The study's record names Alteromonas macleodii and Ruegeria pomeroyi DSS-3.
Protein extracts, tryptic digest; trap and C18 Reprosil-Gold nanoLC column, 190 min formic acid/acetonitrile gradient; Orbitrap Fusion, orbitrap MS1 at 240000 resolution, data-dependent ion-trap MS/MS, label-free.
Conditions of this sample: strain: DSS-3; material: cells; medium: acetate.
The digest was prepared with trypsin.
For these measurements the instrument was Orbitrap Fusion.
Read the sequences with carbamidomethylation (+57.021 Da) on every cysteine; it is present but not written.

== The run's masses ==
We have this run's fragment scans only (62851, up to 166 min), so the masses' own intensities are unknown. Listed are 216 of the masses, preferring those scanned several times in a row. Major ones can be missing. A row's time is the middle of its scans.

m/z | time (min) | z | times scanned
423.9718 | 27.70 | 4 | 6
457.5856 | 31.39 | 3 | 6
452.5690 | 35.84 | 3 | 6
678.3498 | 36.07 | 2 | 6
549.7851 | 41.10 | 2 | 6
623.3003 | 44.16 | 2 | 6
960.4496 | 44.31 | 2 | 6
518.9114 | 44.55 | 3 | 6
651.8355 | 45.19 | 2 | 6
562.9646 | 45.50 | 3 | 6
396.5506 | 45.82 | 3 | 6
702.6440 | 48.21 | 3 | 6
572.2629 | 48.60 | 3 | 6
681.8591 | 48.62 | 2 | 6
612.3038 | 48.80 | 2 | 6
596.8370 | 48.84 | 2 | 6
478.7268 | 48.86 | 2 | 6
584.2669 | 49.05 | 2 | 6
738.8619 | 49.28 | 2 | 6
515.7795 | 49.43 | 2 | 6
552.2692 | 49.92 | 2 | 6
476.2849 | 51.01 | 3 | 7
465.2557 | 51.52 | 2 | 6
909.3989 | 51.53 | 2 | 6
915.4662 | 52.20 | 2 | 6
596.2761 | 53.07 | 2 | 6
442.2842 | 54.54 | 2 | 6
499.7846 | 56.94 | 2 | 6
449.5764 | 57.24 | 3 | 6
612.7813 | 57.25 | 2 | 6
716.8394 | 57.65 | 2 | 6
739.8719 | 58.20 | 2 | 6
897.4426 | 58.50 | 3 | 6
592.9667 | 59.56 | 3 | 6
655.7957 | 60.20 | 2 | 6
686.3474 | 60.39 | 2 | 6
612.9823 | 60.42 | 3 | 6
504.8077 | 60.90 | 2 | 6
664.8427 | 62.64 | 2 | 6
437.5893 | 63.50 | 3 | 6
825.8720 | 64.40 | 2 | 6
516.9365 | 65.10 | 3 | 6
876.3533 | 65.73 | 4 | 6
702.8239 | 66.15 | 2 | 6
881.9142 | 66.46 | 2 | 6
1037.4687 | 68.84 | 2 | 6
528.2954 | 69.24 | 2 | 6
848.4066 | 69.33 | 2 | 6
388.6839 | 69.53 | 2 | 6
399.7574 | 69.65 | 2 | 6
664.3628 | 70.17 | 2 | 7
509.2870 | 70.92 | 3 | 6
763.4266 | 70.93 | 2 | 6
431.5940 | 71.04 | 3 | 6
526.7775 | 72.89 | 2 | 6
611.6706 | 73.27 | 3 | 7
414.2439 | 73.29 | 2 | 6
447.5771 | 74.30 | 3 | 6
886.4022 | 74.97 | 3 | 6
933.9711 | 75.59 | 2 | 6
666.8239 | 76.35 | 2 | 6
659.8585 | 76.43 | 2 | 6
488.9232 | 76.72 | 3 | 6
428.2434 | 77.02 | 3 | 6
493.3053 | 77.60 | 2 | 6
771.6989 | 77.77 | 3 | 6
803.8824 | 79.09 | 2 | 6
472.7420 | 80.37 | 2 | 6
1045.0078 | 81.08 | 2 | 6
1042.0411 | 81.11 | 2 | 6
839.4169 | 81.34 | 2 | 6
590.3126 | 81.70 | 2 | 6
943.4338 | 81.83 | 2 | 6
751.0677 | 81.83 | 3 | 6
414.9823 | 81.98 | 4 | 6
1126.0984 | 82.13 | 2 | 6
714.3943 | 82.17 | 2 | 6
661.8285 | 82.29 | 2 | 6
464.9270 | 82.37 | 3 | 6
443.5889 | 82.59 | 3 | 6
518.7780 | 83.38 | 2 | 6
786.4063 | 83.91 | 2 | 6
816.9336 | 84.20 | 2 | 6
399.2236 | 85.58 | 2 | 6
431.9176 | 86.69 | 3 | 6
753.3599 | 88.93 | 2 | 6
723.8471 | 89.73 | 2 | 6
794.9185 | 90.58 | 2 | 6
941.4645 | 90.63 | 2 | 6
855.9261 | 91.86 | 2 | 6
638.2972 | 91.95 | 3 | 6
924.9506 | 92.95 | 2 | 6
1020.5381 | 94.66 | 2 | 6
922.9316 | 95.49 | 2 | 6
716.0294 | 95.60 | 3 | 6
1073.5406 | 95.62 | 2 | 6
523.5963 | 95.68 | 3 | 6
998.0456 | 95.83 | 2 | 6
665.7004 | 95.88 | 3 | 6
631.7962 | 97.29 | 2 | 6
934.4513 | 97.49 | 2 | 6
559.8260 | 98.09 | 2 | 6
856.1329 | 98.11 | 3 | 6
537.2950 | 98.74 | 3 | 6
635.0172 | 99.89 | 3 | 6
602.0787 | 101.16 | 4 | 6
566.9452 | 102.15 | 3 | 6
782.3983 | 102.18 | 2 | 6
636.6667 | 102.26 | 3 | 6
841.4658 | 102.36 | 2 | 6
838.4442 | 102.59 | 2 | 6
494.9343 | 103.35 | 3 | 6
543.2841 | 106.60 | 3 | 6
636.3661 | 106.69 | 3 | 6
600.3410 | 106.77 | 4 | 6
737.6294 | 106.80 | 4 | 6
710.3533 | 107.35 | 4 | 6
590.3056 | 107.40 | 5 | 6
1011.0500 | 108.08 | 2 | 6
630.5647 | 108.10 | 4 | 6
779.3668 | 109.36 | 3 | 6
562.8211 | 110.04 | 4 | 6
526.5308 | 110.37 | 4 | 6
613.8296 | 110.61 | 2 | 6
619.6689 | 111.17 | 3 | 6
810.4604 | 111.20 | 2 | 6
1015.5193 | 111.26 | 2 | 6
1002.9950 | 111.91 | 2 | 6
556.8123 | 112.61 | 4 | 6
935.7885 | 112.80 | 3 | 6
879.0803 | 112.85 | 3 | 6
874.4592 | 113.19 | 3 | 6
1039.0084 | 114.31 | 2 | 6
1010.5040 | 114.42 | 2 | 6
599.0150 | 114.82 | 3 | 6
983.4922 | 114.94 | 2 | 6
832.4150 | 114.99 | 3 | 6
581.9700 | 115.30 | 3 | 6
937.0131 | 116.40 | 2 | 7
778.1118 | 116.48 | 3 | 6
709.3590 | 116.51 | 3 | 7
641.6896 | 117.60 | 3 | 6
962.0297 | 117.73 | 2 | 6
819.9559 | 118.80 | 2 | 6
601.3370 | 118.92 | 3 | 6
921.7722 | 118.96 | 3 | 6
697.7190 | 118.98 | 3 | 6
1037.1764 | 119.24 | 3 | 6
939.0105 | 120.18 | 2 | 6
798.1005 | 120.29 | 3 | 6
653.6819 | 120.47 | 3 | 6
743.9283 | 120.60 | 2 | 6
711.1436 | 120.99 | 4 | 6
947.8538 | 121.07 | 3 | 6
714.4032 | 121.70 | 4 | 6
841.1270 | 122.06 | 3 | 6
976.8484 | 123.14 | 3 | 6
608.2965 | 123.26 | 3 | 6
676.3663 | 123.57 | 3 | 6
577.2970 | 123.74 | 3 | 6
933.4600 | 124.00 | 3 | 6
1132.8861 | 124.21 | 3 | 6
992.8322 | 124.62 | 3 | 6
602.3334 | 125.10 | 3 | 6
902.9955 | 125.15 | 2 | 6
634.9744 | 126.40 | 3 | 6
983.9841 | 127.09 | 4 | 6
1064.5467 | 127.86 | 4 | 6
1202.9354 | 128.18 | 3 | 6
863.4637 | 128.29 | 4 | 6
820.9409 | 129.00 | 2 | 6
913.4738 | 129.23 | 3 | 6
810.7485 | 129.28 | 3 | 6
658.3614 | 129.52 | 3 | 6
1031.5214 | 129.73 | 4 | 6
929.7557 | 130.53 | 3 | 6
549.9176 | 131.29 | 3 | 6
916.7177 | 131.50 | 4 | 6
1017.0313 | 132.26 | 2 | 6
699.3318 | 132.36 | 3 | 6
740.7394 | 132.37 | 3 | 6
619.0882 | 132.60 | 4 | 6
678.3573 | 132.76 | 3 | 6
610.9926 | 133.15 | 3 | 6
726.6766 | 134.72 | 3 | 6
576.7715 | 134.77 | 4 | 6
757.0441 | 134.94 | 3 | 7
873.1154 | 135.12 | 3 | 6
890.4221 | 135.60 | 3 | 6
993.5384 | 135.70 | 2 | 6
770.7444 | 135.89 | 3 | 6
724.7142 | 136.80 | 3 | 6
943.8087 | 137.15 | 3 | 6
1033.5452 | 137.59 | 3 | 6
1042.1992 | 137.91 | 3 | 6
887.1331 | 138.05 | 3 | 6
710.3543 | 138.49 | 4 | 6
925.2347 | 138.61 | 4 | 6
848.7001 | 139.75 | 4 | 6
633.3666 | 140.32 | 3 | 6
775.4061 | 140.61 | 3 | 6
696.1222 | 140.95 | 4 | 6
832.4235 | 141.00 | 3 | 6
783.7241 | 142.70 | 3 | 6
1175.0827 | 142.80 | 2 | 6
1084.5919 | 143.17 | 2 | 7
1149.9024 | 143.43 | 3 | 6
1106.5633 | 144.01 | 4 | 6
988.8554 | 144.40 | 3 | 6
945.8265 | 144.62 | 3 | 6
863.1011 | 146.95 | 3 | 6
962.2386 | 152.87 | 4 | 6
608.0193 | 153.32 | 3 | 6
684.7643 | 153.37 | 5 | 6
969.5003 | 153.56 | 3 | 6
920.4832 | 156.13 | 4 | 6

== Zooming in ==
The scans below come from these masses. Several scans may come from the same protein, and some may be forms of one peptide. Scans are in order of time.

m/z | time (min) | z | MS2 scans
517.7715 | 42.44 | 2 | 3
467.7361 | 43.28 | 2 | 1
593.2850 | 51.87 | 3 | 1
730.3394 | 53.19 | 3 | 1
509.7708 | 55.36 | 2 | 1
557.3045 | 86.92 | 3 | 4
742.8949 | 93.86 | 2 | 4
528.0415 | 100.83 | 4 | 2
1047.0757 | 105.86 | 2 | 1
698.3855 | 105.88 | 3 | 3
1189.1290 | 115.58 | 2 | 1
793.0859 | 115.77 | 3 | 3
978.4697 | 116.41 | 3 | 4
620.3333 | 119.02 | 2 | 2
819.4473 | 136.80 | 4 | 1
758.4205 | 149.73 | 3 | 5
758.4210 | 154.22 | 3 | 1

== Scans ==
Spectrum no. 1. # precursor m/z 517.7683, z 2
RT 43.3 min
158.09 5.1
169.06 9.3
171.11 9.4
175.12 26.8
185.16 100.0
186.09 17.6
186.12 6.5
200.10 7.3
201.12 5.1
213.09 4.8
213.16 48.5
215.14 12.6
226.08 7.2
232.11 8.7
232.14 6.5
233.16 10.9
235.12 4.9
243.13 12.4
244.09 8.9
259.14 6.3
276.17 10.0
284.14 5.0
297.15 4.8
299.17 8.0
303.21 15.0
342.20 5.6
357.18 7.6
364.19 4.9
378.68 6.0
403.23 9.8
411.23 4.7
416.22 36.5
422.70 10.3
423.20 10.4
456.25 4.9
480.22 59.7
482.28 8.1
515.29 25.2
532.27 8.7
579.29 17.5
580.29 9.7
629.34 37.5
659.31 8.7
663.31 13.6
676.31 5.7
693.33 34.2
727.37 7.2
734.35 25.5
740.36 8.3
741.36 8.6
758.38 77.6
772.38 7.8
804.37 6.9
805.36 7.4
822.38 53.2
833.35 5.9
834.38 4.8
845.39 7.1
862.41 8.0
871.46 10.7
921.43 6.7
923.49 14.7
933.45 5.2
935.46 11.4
Best match: VLENVGM(ox)TR (prob. 99%)
Annotation: y1 175.12; y2 276.17; y3 423.20; y4 480.22; y5 579.29; y6 693.33; y7 822.38; y8 935.46; b2 213.16; b3 342.20; b4 456.25; y1-17 158.09; y2-17 259.14; y4-64 416.22; y5-64 515.29; y6-64 629.34; y6-17 676.31; y7-64 758.38; y7-18 804.37; y8-64 871.46; b7-18 741.36; a2 185.16; LE-28 internal 215.14; EN-18 internal 226.08; LE internal 243.13; EN internal 244.09; LEN internal 357.18

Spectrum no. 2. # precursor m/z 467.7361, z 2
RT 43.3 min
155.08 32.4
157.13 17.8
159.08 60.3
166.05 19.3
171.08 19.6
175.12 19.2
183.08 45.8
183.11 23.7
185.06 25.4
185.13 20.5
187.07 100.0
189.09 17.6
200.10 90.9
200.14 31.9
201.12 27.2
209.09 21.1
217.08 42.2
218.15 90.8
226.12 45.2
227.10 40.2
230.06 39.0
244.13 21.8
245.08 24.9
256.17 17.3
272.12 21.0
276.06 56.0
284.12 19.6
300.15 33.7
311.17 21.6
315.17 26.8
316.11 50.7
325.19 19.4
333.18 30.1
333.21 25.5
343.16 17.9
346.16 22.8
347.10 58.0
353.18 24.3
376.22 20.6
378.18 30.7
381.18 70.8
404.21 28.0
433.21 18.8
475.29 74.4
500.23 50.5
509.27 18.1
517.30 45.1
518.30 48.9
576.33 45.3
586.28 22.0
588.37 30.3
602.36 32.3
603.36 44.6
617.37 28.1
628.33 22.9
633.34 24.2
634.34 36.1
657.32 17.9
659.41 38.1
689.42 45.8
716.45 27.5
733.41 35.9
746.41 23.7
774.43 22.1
Best match: CDAIAASVK (prob. 90%)
Annotation: y3 333.21; y5 475.29; y6 588.37; y7 659.41; y8 774.43; b2 276.06; b3 347.10
Likely co-fragmented peptide: AKDAEAALKPGPET (3+, m/z 466.58): b2 200.14; b3 315.17; y3 346.16; y5 500.23; b6 586.28; y6 628.33; b7 657.32

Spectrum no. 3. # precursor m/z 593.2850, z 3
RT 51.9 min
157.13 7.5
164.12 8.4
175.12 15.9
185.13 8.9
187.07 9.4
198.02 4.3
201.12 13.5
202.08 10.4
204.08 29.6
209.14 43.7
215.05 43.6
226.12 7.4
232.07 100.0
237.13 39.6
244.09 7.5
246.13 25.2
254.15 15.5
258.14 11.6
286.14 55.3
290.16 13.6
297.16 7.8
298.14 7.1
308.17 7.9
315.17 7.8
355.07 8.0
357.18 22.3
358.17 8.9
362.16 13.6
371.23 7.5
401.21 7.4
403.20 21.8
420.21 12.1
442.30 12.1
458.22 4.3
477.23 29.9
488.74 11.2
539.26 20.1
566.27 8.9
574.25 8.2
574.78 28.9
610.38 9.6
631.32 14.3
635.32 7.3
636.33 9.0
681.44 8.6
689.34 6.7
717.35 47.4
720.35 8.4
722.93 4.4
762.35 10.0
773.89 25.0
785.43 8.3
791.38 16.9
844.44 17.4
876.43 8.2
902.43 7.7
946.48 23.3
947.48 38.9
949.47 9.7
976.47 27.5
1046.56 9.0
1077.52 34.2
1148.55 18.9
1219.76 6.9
Best match: ACIGDIATGQAKDGSGEK (prob. 99%)
Annotation: y4 420.21; y5 477.23; y7 720.35; y8 791.38; y10 976.47; y10^2 488.74; y11 1077.52; y11^2 539.26; y12 1148.55; y12^2 574.78; y13^2 631.32; y15^2 717.35; y16^2 773.89; b2 232.07; y2-18 258.14; y3-18 315.17; y6-18 574.25; y12-17^2 566.27; a2 204.08; IA-28 internal 157.13; IA internal 185.13; GE internal 187.07; GSG internal 202.08; IGD internal 286.14; GDIA internal 357.18; ATGQ internal 358.17
Likely co-fragmented peptide: HVAIIMDGNGR (2+, m/z 591.81): y1 175.12; b2 237.13; b3 308.17; y4 403.20; y7 762.35; y9 946.48

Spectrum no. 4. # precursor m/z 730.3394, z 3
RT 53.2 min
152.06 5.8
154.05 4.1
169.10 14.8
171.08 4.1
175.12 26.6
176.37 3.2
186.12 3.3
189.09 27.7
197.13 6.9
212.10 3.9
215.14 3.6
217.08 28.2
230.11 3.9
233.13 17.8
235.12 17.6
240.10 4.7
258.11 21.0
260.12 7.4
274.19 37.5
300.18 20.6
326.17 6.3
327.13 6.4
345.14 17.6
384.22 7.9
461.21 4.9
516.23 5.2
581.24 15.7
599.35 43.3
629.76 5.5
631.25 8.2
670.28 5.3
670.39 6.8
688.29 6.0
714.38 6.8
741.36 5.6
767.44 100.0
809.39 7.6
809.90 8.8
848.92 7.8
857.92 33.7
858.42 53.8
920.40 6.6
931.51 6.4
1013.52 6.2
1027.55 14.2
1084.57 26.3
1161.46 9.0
Best match: no peptide assigned
Seems to contain ions of: SEQEPHSGHDGPYPAPVEVR (3+, m/z 730.01): y1 175.12; b2 217.08; y2 274.19; b3 345.14; y5 599.35; y6 670.39; y7 767.44; y9 1027.55; b11 1161.46

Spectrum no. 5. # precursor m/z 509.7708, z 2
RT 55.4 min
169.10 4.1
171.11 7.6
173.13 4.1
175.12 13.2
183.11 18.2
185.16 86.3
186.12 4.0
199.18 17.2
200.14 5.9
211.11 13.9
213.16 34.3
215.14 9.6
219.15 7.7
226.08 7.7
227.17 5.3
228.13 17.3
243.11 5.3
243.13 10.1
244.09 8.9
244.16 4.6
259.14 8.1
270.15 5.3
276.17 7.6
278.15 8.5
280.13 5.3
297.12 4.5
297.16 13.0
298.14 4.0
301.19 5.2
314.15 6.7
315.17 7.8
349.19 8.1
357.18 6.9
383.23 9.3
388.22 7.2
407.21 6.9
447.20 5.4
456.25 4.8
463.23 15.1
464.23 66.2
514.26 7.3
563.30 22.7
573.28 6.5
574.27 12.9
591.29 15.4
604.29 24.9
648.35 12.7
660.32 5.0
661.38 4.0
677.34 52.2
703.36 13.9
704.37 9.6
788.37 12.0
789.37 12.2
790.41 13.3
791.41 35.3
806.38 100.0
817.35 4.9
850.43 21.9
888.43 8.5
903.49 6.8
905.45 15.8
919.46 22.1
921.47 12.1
Relative to scan 1, this peptide measures about 15.99 Da lighter. Recurring here: that scan's b2, b4, y1 and y2. Shifted by that mass: scan 1's y3 to 407.21, y4 to 464.23, y5 to 563.30, y6 to 677.34, y7 to 806.38.
Best match: VLENVGMTR (prob. 99%)
Annotation: y1 175.12; y2 276.17; y3 407.21; y4 464.23; y5 563.30; y6 677.34; y7 806.38; y8 919.46; b2 213.16; b4 456.25; y2-17 259.14; y4-17 447.20; y6-17 660.32; y7-18 788.37; a2 185.16; LE-28 internal 215.14; EN-18 internal 226.08; LE internal 243.13; EN internal 244.09; LEN internal 357.18; y7-18 isotope 789.37

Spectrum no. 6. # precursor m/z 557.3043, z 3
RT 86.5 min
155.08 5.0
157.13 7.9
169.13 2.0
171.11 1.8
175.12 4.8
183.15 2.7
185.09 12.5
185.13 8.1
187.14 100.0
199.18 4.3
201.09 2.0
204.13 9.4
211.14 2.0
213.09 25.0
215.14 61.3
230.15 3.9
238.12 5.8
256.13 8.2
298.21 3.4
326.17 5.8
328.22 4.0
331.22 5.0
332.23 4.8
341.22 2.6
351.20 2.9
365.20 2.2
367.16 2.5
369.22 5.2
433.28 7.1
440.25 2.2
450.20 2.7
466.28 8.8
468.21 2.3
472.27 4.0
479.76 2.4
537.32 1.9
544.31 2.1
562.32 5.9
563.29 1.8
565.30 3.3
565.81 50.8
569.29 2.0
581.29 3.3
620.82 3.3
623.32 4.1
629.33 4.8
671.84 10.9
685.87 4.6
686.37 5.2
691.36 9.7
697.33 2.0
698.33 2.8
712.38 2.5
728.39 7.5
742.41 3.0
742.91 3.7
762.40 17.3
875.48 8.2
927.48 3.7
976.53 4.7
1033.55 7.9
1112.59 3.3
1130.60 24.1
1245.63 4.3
Best match: TLLPDPGTLAEETKGK (prob. 99%)
Annotation: y2 204.13; y3 332.23; y4 433.28; y5 562.32; y6 691.36; y7 762.40; y8 875.48; y9 976.53; y10 1033.55; y11 1130.60; y11^2 565.81; y12 1245.63; y12^2 623.32; y13^2 671.84; y14^2 728.39; b2 215.14; b3 328.22; y5-18 544.31; y9-18^2 479.76; y11-18 1112.59; a2 187.14; PG internal 155.08; LA-28 internal 157.13; LP-28 internal 183.15; PD-28 internal 185.09; LA internal 185.13; AE internal 201.09; LP internal 211.14; PD internal 213.09; TK internal 230.15; PGT-18 internal 238.12; PGT internal 256.13; LPD internal 326.17; PDPG internal 367.16; PGTL internal 369.22; PGTLA internal 440.25; PDPGT internal 468.21; PGTLAE internal 569.29; PDPGTL internal 581.29

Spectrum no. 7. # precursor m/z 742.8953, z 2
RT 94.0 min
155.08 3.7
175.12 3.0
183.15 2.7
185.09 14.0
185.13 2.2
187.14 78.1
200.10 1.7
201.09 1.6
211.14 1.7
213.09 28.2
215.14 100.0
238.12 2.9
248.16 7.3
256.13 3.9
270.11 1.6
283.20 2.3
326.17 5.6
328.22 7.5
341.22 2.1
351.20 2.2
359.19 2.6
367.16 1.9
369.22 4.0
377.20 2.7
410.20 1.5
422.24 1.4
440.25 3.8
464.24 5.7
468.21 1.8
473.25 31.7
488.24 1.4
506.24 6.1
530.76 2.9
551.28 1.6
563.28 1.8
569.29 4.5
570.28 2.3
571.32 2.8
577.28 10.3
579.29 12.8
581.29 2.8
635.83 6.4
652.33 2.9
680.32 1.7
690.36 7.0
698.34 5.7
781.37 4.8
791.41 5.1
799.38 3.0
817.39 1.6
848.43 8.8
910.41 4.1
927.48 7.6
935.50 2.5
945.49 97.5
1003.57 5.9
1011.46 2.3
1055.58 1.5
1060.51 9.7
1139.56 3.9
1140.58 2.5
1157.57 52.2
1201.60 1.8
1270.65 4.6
Relative to scan 6, the neutral mass is about 185.12 Da lighter. Recurring here: that scan's b2 and b3. Shifted by that mass: scan 6's y4 to 248.16 (y2 here), y5 to 377.20 (y3 here), y6 to 506.24 (y4 here), y7 to 577.28 (y5 here), y8 to 690.36 (y6 here).
Best match: TLLPDPGTLAEETK (prob. 99%)
Annotation: y2 248.16; y3 377.20; y4 506.24; y5 577.28; y6 690.36; y7 791.41; y8 848.43; y9 945.49; y9^2 473.25; y10 1060.51; y10^2 530.76; y11 1157.57; y11^2 579.29; y12 1270.65; y12^2 635.83; b2 215.14; b3 328.22; y3-18 359.19; y4-18 488.24; y9-18 927.48; y9-18^2 464.24; y11-18 1139.56; y11-18^2 570.28; a2 187.14; PG internal 155.08; LP-28 internal 183.15; PD-28 internal 185.09; LA internal 185.13; AE internal 201.09; LP internal 211.14; PD internal 213.09; PGT-18 internal 238.12; PGT internal 256.13; DPG internal 270.11; LPD internal 326.17; PDPG internal 367.16; PGTLA internal 440.25; PDPGT internal 468.21; PGTLAE internal 569.29; PDPGTL internal 581.29

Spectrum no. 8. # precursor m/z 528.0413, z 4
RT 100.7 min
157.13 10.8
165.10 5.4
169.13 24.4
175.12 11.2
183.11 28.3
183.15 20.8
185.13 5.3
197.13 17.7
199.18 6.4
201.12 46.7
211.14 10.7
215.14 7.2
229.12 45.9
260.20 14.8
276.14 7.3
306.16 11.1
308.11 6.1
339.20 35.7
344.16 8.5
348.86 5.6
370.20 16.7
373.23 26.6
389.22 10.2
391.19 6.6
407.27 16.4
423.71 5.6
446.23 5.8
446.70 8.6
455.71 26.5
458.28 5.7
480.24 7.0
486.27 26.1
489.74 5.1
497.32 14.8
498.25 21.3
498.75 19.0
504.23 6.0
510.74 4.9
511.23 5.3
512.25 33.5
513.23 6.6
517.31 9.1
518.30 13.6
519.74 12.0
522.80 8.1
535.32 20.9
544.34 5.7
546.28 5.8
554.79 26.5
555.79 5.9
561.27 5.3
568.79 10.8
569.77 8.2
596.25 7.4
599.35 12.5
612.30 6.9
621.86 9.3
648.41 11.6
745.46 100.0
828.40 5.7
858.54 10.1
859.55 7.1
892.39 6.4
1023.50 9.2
Best match: IDPVM(ox)HDGKEIIPIQFLK (prob. 90%)
Annotation: y2 260.20; y3 407.27; y4 535.32; y5 648.41; y6 745.46; y6^2 373.23; y7 858.54; b2 229.12; b10^2 569.77; y4-18 517.31; y4-17 518.30; a2 201.12; PIQ internal 339.20; PVM(ox) internal 344.16; IQF internal 389.22; PIQF internal 486.27; PVM(ox)HD internal 596.25; PIQFL internal 599.35

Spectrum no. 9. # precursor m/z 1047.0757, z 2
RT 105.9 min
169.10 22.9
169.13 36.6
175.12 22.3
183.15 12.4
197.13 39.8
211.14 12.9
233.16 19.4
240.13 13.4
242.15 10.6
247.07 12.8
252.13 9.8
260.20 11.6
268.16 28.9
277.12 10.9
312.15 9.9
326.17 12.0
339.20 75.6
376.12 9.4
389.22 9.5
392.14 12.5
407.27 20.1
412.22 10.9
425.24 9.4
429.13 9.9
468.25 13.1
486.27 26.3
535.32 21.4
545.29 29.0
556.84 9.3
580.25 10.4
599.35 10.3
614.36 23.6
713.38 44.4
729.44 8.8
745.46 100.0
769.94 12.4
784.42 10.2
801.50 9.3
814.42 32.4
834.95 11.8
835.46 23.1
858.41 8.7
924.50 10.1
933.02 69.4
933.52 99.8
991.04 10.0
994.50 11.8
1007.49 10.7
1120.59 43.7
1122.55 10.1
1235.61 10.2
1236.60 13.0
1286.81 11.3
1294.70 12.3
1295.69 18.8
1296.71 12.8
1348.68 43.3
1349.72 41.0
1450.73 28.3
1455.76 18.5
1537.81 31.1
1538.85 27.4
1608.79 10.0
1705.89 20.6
Compared with scan 8, the neutral mass is about 16.00 Da lighter. The peaks in common include that scan's y2, y3, y4 and y6.
Best match: IDPVMHDGKEIIPIQFLK (prob. 99%)
Annotation: y2 260.20; y3 407.27; y4 535.32; y6 745.46; y14^2 834.95; y16^2 933.02; b3 326.17; b4 425.24; b11 1235.61; DPV internal 312.15; PIQ internal 339.20; IQF internal 389.22; PIQF internal 486.27; PVMHD internal 580.25; PIQFL internal 599.35; y14^2 isotope 835.46; y16^2 isotope 933.52; b11 isotope 1236.60

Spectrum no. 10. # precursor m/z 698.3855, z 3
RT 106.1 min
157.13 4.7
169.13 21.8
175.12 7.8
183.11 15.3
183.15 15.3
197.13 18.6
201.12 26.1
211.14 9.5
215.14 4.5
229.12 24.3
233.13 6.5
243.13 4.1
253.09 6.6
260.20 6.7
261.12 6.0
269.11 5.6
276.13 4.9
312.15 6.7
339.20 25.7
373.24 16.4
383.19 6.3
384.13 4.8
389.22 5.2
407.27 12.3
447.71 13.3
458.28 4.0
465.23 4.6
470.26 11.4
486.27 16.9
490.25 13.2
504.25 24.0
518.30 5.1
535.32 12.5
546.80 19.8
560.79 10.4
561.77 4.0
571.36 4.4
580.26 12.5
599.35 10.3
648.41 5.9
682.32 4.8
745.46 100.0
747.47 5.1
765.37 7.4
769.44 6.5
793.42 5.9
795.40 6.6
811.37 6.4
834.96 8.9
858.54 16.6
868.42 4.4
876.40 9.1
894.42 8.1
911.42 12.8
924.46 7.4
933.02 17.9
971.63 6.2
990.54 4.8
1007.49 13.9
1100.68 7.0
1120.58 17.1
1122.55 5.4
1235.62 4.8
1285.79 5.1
Same neutral mass as scan 9, at another charge and at about the same time. Shared peaks include scan 9's b11, y2, y3, y4, y6, y14^2 and y16^2.
Best match: IDPVMHDGKEIIPIQFLK (prob. 99%)
Annotation: y2 260.20; y3 407.27; y4 535.32; y5 648.41; y6 745.46; y6^2 373.24; y7 858.54; y8 971.63; y9 1100.68; y11 1285.79; y13^2 769.44; y14^2 834.96; y16^2 933.02; y17^2 990.54; b2 229.12; b10^2 561.77; b11 1235.62; y4-17 518.30; a2 201.12; DPV internal 312.15; PIQ internal 339.20; MHD internal 384.13; IQF internal 389.22; PVMH internal 465.23; PIQF internal 486.27; PVMHD internal 580.26; PIQFL internal 599.35

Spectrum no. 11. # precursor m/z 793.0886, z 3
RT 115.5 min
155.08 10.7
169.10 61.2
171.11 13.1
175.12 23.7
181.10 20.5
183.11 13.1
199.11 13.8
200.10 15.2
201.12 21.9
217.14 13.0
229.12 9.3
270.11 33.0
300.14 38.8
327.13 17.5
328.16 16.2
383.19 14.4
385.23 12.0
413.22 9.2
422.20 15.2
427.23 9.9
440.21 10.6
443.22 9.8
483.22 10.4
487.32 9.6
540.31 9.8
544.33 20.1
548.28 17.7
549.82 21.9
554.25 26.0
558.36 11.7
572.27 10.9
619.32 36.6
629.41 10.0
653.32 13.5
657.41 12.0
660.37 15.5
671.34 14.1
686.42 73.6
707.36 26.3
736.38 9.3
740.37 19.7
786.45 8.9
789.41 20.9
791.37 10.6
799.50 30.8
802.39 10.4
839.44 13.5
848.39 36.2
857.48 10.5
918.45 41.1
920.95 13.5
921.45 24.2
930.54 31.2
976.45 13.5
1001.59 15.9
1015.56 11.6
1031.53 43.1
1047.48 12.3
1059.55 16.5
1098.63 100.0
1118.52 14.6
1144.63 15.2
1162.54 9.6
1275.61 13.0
Best match: EVGSQAVSYTTGVPAMIGAAQVLK (prob. 90%)
Annotation: y4 487.32; y5 558.36; y7 686.42; y8 799.50; y9 930.54; y10 1001.59; y11 1098.63; y11^2 549.82; b2 229.12; b6 572.27; b7 671.34; b5-18 483.22; b6-18 554.25; b7-18 653.32; b12-18 1162.54; a2 201.12; GAA internal 200.10; PAM internal 300.14; GAAQ internal 328.16; PAMI internal 413.22
Likely co-fragmented peptide: STPTFPPLMQGVAAQGGDAPFER (3+, m/z 792.05): y1 175.12; y4 548.28; y5 619.32; y7 791.37; y8 848.39; y9 976.45; y10 1047.48; y11 1118.52

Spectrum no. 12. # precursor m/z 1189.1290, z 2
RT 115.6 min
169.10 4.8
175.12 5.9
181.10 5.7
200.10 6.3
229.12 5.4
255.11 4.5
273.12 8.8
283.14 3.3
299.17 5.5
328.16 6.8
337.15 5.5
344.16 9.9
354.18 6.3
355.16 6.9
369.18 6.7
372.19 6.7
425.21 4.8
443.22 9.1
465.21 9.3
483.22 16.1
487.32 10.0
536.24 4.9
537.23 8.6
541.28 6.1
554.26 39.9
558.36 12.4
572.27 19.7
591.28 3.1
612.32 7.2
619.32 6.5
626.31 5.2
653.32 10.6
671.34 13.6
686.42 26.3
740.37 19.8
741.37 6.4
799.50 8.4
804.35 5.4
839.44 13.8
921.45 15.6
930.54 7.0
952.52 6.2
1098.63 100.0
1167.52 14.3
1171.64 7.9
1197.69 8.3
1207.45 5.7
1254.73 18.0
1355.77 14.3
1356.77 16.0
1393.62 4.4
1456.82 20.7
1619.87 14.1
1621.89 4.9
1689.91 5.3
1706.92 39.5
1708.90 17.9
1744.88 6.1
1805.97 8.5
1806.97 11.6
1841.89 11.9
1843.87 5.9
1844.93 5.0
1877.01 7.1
The same neutral mass as scan 11, in a different charge state and at about the same time. Shared peaks include scan 11's b6, b7, y4, y5, y7, y8, y9 and y11.
Best match: EVGSQAVSYTTGVPAMIGAAQVLK (prob. 99%)
Annotation: y4 487.32; y5 558.36; y7 686.42; y8 799.50; y9 930.54; y11 1098.63; y12 1197.69; y13 1254.73; y14 1355.77; y15 1456.82; y16 1619.87; y17 1706.92; y18 1805.97; y19 1877.01; b2 229.12; b6 572.27; b7 671.34; b4-18 355.16; b5-18 483.22; b6-18 554.26; b7-18 653.32; PA internal 169.10; QA internal 200.10; GSQ-18 internal 255.11; GSQ internal 273.12; QAV internal 299.17; GSQA internal 344.16; VGSQ internal 372.19; PAMIGA internal 541.28; y14 isotope 1356.77; y18 isotope 1806.97

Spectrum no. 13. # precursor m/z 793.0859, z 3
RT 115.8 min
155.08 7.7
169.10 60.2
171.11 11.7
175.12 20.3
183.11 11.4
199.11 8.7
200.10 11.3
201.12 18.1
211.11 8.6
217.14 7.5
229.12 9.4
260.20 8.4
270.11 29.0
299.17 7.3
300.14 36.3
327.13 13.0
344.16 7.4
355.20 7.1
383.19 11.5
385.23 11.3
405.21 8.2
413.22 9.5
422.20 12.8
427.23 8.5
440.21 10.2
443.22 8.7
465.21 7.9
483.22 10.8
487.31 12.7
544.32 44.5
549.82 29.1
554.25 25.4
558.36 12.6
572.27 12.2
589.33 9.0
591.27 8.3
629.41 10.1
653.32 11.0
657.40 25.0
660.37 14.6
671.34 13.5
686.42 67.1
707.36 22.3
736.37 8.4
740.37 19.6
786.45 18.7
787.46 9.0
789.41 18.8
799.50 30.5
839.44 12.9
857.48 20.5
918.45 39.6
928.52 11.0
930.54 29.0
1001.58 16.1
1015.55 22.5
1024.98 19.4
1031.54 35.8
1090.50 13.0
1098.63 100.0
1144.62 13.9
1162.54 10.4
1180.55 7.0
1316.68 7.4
Same neutral mass as scan 12, in a different charge state and at about the same time. Recurring here: that scan's b2, b6, b7, y5, y7, y8, y9 and y11.
Best match: EVGSQAVSYTTGVPAMIGAAQVLK (prob. 99%)
Annotation: y2 260.20; y5 558.36; y7 686.42; y8 799.50; y9 930.54; y10 1001.58; y11 1098.63; y11^2 549.82; b2 229.12; b6 572.27; b7 671.34; b12 1180.55; b2-18 211.11; b5-18 483.22; b6-18 554.25; b7-18 653.32; b12-18 1162.54; a2 201.12; GAA internal 200.10; QAV internal 299.17; PAM internal 300.14; GSQA internal 344.16; TGVP internal 355.20; PAMI internal 413.22
Likely co-fragmented peptide: LGPGDLLEEAALTER (2+, m/z 792.42): b2 171.11; y1 175.12; y3 405.21; b5 440.21; y5 589.33; y6 660.37; y7 789.41; y8 918.45; y9 1031.54; y10 1144.62; y12 1316.68

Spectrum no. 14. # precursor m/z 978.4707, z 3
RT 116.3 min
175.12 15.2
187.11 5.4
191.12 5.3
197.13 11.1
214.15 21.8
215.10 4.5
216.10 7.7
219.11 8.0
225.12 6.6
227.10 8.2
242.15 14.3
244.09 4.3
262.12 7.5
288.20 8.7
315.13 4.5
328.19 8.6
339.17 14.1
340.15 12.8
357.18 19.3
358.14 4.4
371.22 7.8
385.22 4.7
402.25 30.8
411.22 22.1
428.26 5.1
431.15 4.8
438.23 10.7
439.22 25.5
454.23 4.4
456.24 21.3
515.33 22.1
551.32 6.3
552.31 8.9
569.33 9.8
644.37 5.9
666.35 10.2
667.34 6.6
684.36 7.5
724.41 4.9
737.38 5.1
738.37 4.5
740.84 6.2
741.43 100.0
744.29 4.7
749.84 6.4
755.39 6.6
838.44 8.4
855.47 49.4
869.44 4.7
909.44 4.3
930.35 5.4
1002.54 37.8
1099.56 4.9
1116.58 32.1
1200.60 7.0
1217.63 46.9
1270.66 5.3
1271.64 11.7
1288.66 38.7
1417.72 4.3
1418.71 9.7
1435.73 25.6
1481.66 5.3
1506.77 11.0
Best match: QIDVLDANGGSNDQAFATNFNPEINLR (prob. 99%)
Annotation: y1 175.12; y2 288.20; y3 402.25; y4 515.33; y5 644.37; y6 741.43; y6^2 371.22; y7 855.47; y8 1002.54; y9 1116.58; y10 1217.63; y11 1288.66; y12 1435.73; y13 1506.77; b2 242.15; b3 357.18; b4 456.24; b5 569.33; b6 684.36; b7 755.39; b8 869.44; y3-17 385.22; y6-17 724.41; y7-17 838.44; y9-17 1099.56; y10-17 1200.60; y11-18 1270.66; y11-17 1271.64; y12-18 1417.72; y12-17 1418.71; b2-17 225.12; b3-18 339.17; b3-17 340.15; b4-18 438.23; b4-17 439.22; b5-18 551.32; b5-17 552.31; b6-18 666.35; b7-18 737.38; b9-17 909.44; b15-17 1481.66; a2 214.15; DV-28 internal 187.11; AF-28 internal 191.12; DV internal 215.10; TN internal 216.10; AF internal 219.11; PE internal 227.10; DQ internal 244.09; NF internal 262.12; DQA internal 315.13; IDV internal 328.19; NDQ internal 358.14; NPEI internal 454.23

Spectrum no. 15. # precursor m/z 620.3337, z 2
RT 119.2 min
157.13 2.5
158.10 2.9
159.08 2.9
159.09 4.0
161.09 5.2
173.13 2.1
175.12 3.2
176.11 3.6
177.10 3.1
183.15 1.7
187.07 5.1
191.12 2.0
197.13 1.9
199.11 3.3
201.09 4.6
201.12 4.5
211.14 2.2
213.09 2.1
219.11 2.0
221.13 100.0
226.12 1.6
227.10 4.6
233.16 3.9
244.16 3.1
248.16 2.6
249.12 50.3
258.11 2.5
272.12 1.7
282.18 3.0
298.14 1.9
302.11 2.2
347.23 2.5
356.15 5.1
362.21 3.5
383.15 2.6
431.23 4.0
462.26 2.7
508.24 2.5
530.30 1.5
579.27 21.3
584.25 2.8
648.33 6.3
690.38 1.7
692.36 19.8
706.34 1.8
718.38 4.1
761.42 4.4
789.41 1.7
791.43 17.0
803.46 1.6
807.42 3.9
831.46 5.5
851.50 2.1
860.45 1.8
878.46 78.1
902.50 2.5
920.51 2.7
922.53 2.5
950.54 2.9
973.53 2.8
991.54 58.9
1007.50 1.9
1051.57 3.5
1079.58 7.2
Best match: unknown

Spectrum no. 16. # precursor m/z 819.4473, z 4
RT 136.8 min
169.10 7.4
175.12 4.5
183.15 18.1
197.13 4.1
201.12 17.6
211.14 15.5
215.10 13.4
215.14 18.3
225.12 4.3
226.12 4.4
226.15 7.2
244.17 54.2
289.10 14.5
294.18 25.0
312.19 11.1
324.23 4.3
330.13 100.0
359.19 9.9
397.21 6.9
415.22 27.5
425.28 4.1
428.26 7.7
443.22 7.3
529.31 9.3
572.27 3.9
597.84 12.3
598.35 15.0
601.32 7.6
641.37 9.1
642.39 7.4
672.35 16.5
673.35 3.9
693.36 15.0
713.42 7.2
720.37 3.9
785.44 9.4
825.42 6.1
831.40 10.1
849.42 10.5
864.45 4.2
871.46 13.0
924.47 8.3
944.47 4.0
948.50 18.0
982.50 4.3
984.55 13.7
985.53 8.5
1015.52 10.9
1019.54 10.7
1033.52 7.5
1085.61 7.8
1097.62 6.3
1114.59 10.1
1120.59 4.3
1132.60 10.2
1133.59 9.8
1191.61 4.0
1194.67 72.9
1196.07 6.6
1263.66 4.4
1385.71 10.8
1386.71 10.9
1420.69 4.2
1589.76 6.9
Best match: no reliable match
Seems to contain ions of: ELGPDTHVIAVCQPAPLTLAATAYLAELDPK (4+, m/z 819.43): y2 244.17; y3 359.19; b4 397.21; y5 601.32; y6 672.35; y7 785.44; b8 849.42; y8 948.50; y9 1019.54; y10 1120.59; b11 1132.60; b13 1420.69

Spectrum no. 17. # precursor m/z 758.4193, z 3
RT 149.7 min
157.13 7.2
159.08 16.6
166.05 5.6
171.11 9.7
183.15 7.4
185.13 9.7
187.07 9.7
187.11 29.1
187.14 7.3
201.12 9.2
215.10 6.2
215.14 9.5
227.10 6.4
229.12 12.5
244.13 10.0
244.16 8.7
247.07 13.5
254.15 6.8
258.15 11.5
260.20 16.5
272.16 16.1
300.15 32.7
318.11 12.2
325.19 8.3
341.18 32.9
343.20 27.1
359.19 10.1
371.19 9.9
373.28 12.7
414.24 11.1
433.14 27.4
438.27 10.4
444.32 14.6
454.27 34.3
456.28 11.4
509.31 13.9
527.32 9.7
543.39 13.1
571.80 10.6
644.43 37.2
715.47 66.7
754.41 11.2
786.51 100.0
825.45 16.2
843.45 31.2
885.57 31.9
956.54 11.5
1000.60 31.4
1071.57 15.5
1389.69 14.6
Best match: TGVTIQTAALDAMDVAATVALIK (prob. 99%)
Annotation: y2 260.20; y3 373.28; y3^2 187.14; y4 444.32; y5 543.39; y6 644.43; y7 715.47; y8 786.51; y9 885.57; y10 1000.60; b2 159.08; b3 258.15; b4 359.19; b9 843.45; b10 956.54; b11 1071.57; b4-18 341.18; b5-18 454.27; b8-18 754.41; b9-18 825.45; AL-28 internal 157.13; VA internal 171.11; AL internal 185.13; DA internal 187.07; DV-28 internal 187.11; VT internal 201.12; DV internal 215.10; TI internal 215.14; LD internal 229.12; TAA internal 244.13; MD internal 247.07; ATV-18 internal 254.15; ATV internal 272.16; ALD internal 300.15; DAM internal 318.11; TIQ-18 internal 325.19; TIQ internal 343.20; AALD internal 371.19; IQTA internal 414.24; DAMD internal 433.14

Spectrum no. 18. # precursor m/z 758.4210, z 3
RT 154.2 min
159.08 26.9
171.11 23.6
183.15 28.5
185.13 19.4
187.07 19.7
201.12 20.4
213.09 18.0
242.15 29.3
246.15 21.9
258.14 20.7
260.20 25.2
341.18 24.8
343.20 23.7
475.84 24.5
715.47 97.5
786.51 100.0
Same precursor as scan 17, but 4 min later. The peaks in common include that scan's b2, b3, y2, y7 and y8.
Best match: TGVTIQTAALDAMDVAATVALIK (prob. 60%) / something else (prob. 40%)
Annotation: y2 260.20; y7 715.47; y8 786.51; b2 159.08; b3 258.14; b4-18 341.18; VA internal 171.11; AL internal 185.13; DA internal 187.07; VT internal 201.12; IQ internal 242.15; TIQ internal 343.20

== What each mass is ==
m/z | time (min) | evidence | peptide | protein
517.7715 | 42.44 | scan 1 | VLENVGM(ox)TR | Saccharopine dehydrogenase (Q5LVU4)
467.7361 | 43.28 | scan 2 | CDAIAASVK | Saccharopine dehydrogenase (Q5LVU4)
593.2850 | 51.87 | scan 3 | ACIGDIATGQAKDGSGEK | Saccharopine dehydrogenase (Q5LVU4)
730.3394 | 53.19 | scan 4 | unknown | -
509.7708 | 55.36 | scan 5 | VLENVGMTR | Saccharopine dehydrogenase (Q5LVU4)
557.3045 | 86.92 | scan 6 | TLLPDPGTLAEETKGK | Saccharopine dehydrogenase (Q5LVU4)
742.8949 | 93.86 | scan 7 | TLLPDPGTLAEETK | Saccharopine dehydrogenase (Q5LVU4)
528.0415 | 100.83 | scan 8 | IDPVM(ox)HDGKEIIPIQFLK | Saccharopine dehydrogenase (Q5LVU4)
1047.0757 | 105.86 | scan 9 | IDPVMHDGKEIIPIQFLK | Saccharopine dehydrogenase (Q5LVU4)
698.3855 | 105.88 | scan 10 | IDPVMHDGKEIIPIQFLK | Saccharopine dehydrogenase (Q5LVU4)
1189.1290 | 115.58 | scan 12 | EVGSQAVSYTTGVPAMIGAAQVLK | Saccharopine dehydrogenase (Q5LVU4)
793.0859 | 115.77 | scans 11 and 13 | EVGSQAVSYTTGVPAMIGAAQVLK | Saccharopine dehydrogenase (Q5LVU4)
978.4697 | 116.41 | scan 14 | QIDVLDANGGSNDQAFATNFNPEINLR | Saccharopine dehydrogenase (Q5LVU4)
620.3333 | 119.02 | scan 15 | unknown | -
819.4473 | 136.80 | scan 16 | unknown | -
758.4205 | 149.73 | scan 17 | TGVTIQTAALDAMDVAATVALIK | Saccharopine dehydrogenase (Q5LVU4)
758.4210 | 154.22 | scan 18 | TGVTIQTAALDAMDVAATVALIK (uncertain) | Saccharopine dehydrogenase (Q5LVU4), if the peptide is right

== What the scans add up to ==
- Scans 1, 2, 3, 5, 6, 7, 8, 9, 10, 11, 12, 13, 14 and 17: 9 peptides of Saccharopine dehydrogenase (SPO0601, Q5LVU4). These scans cover residues 40-48, 51-73, 164-190, 263-323 and 339-362 of its 403 residues. Scan 18 may belong here too.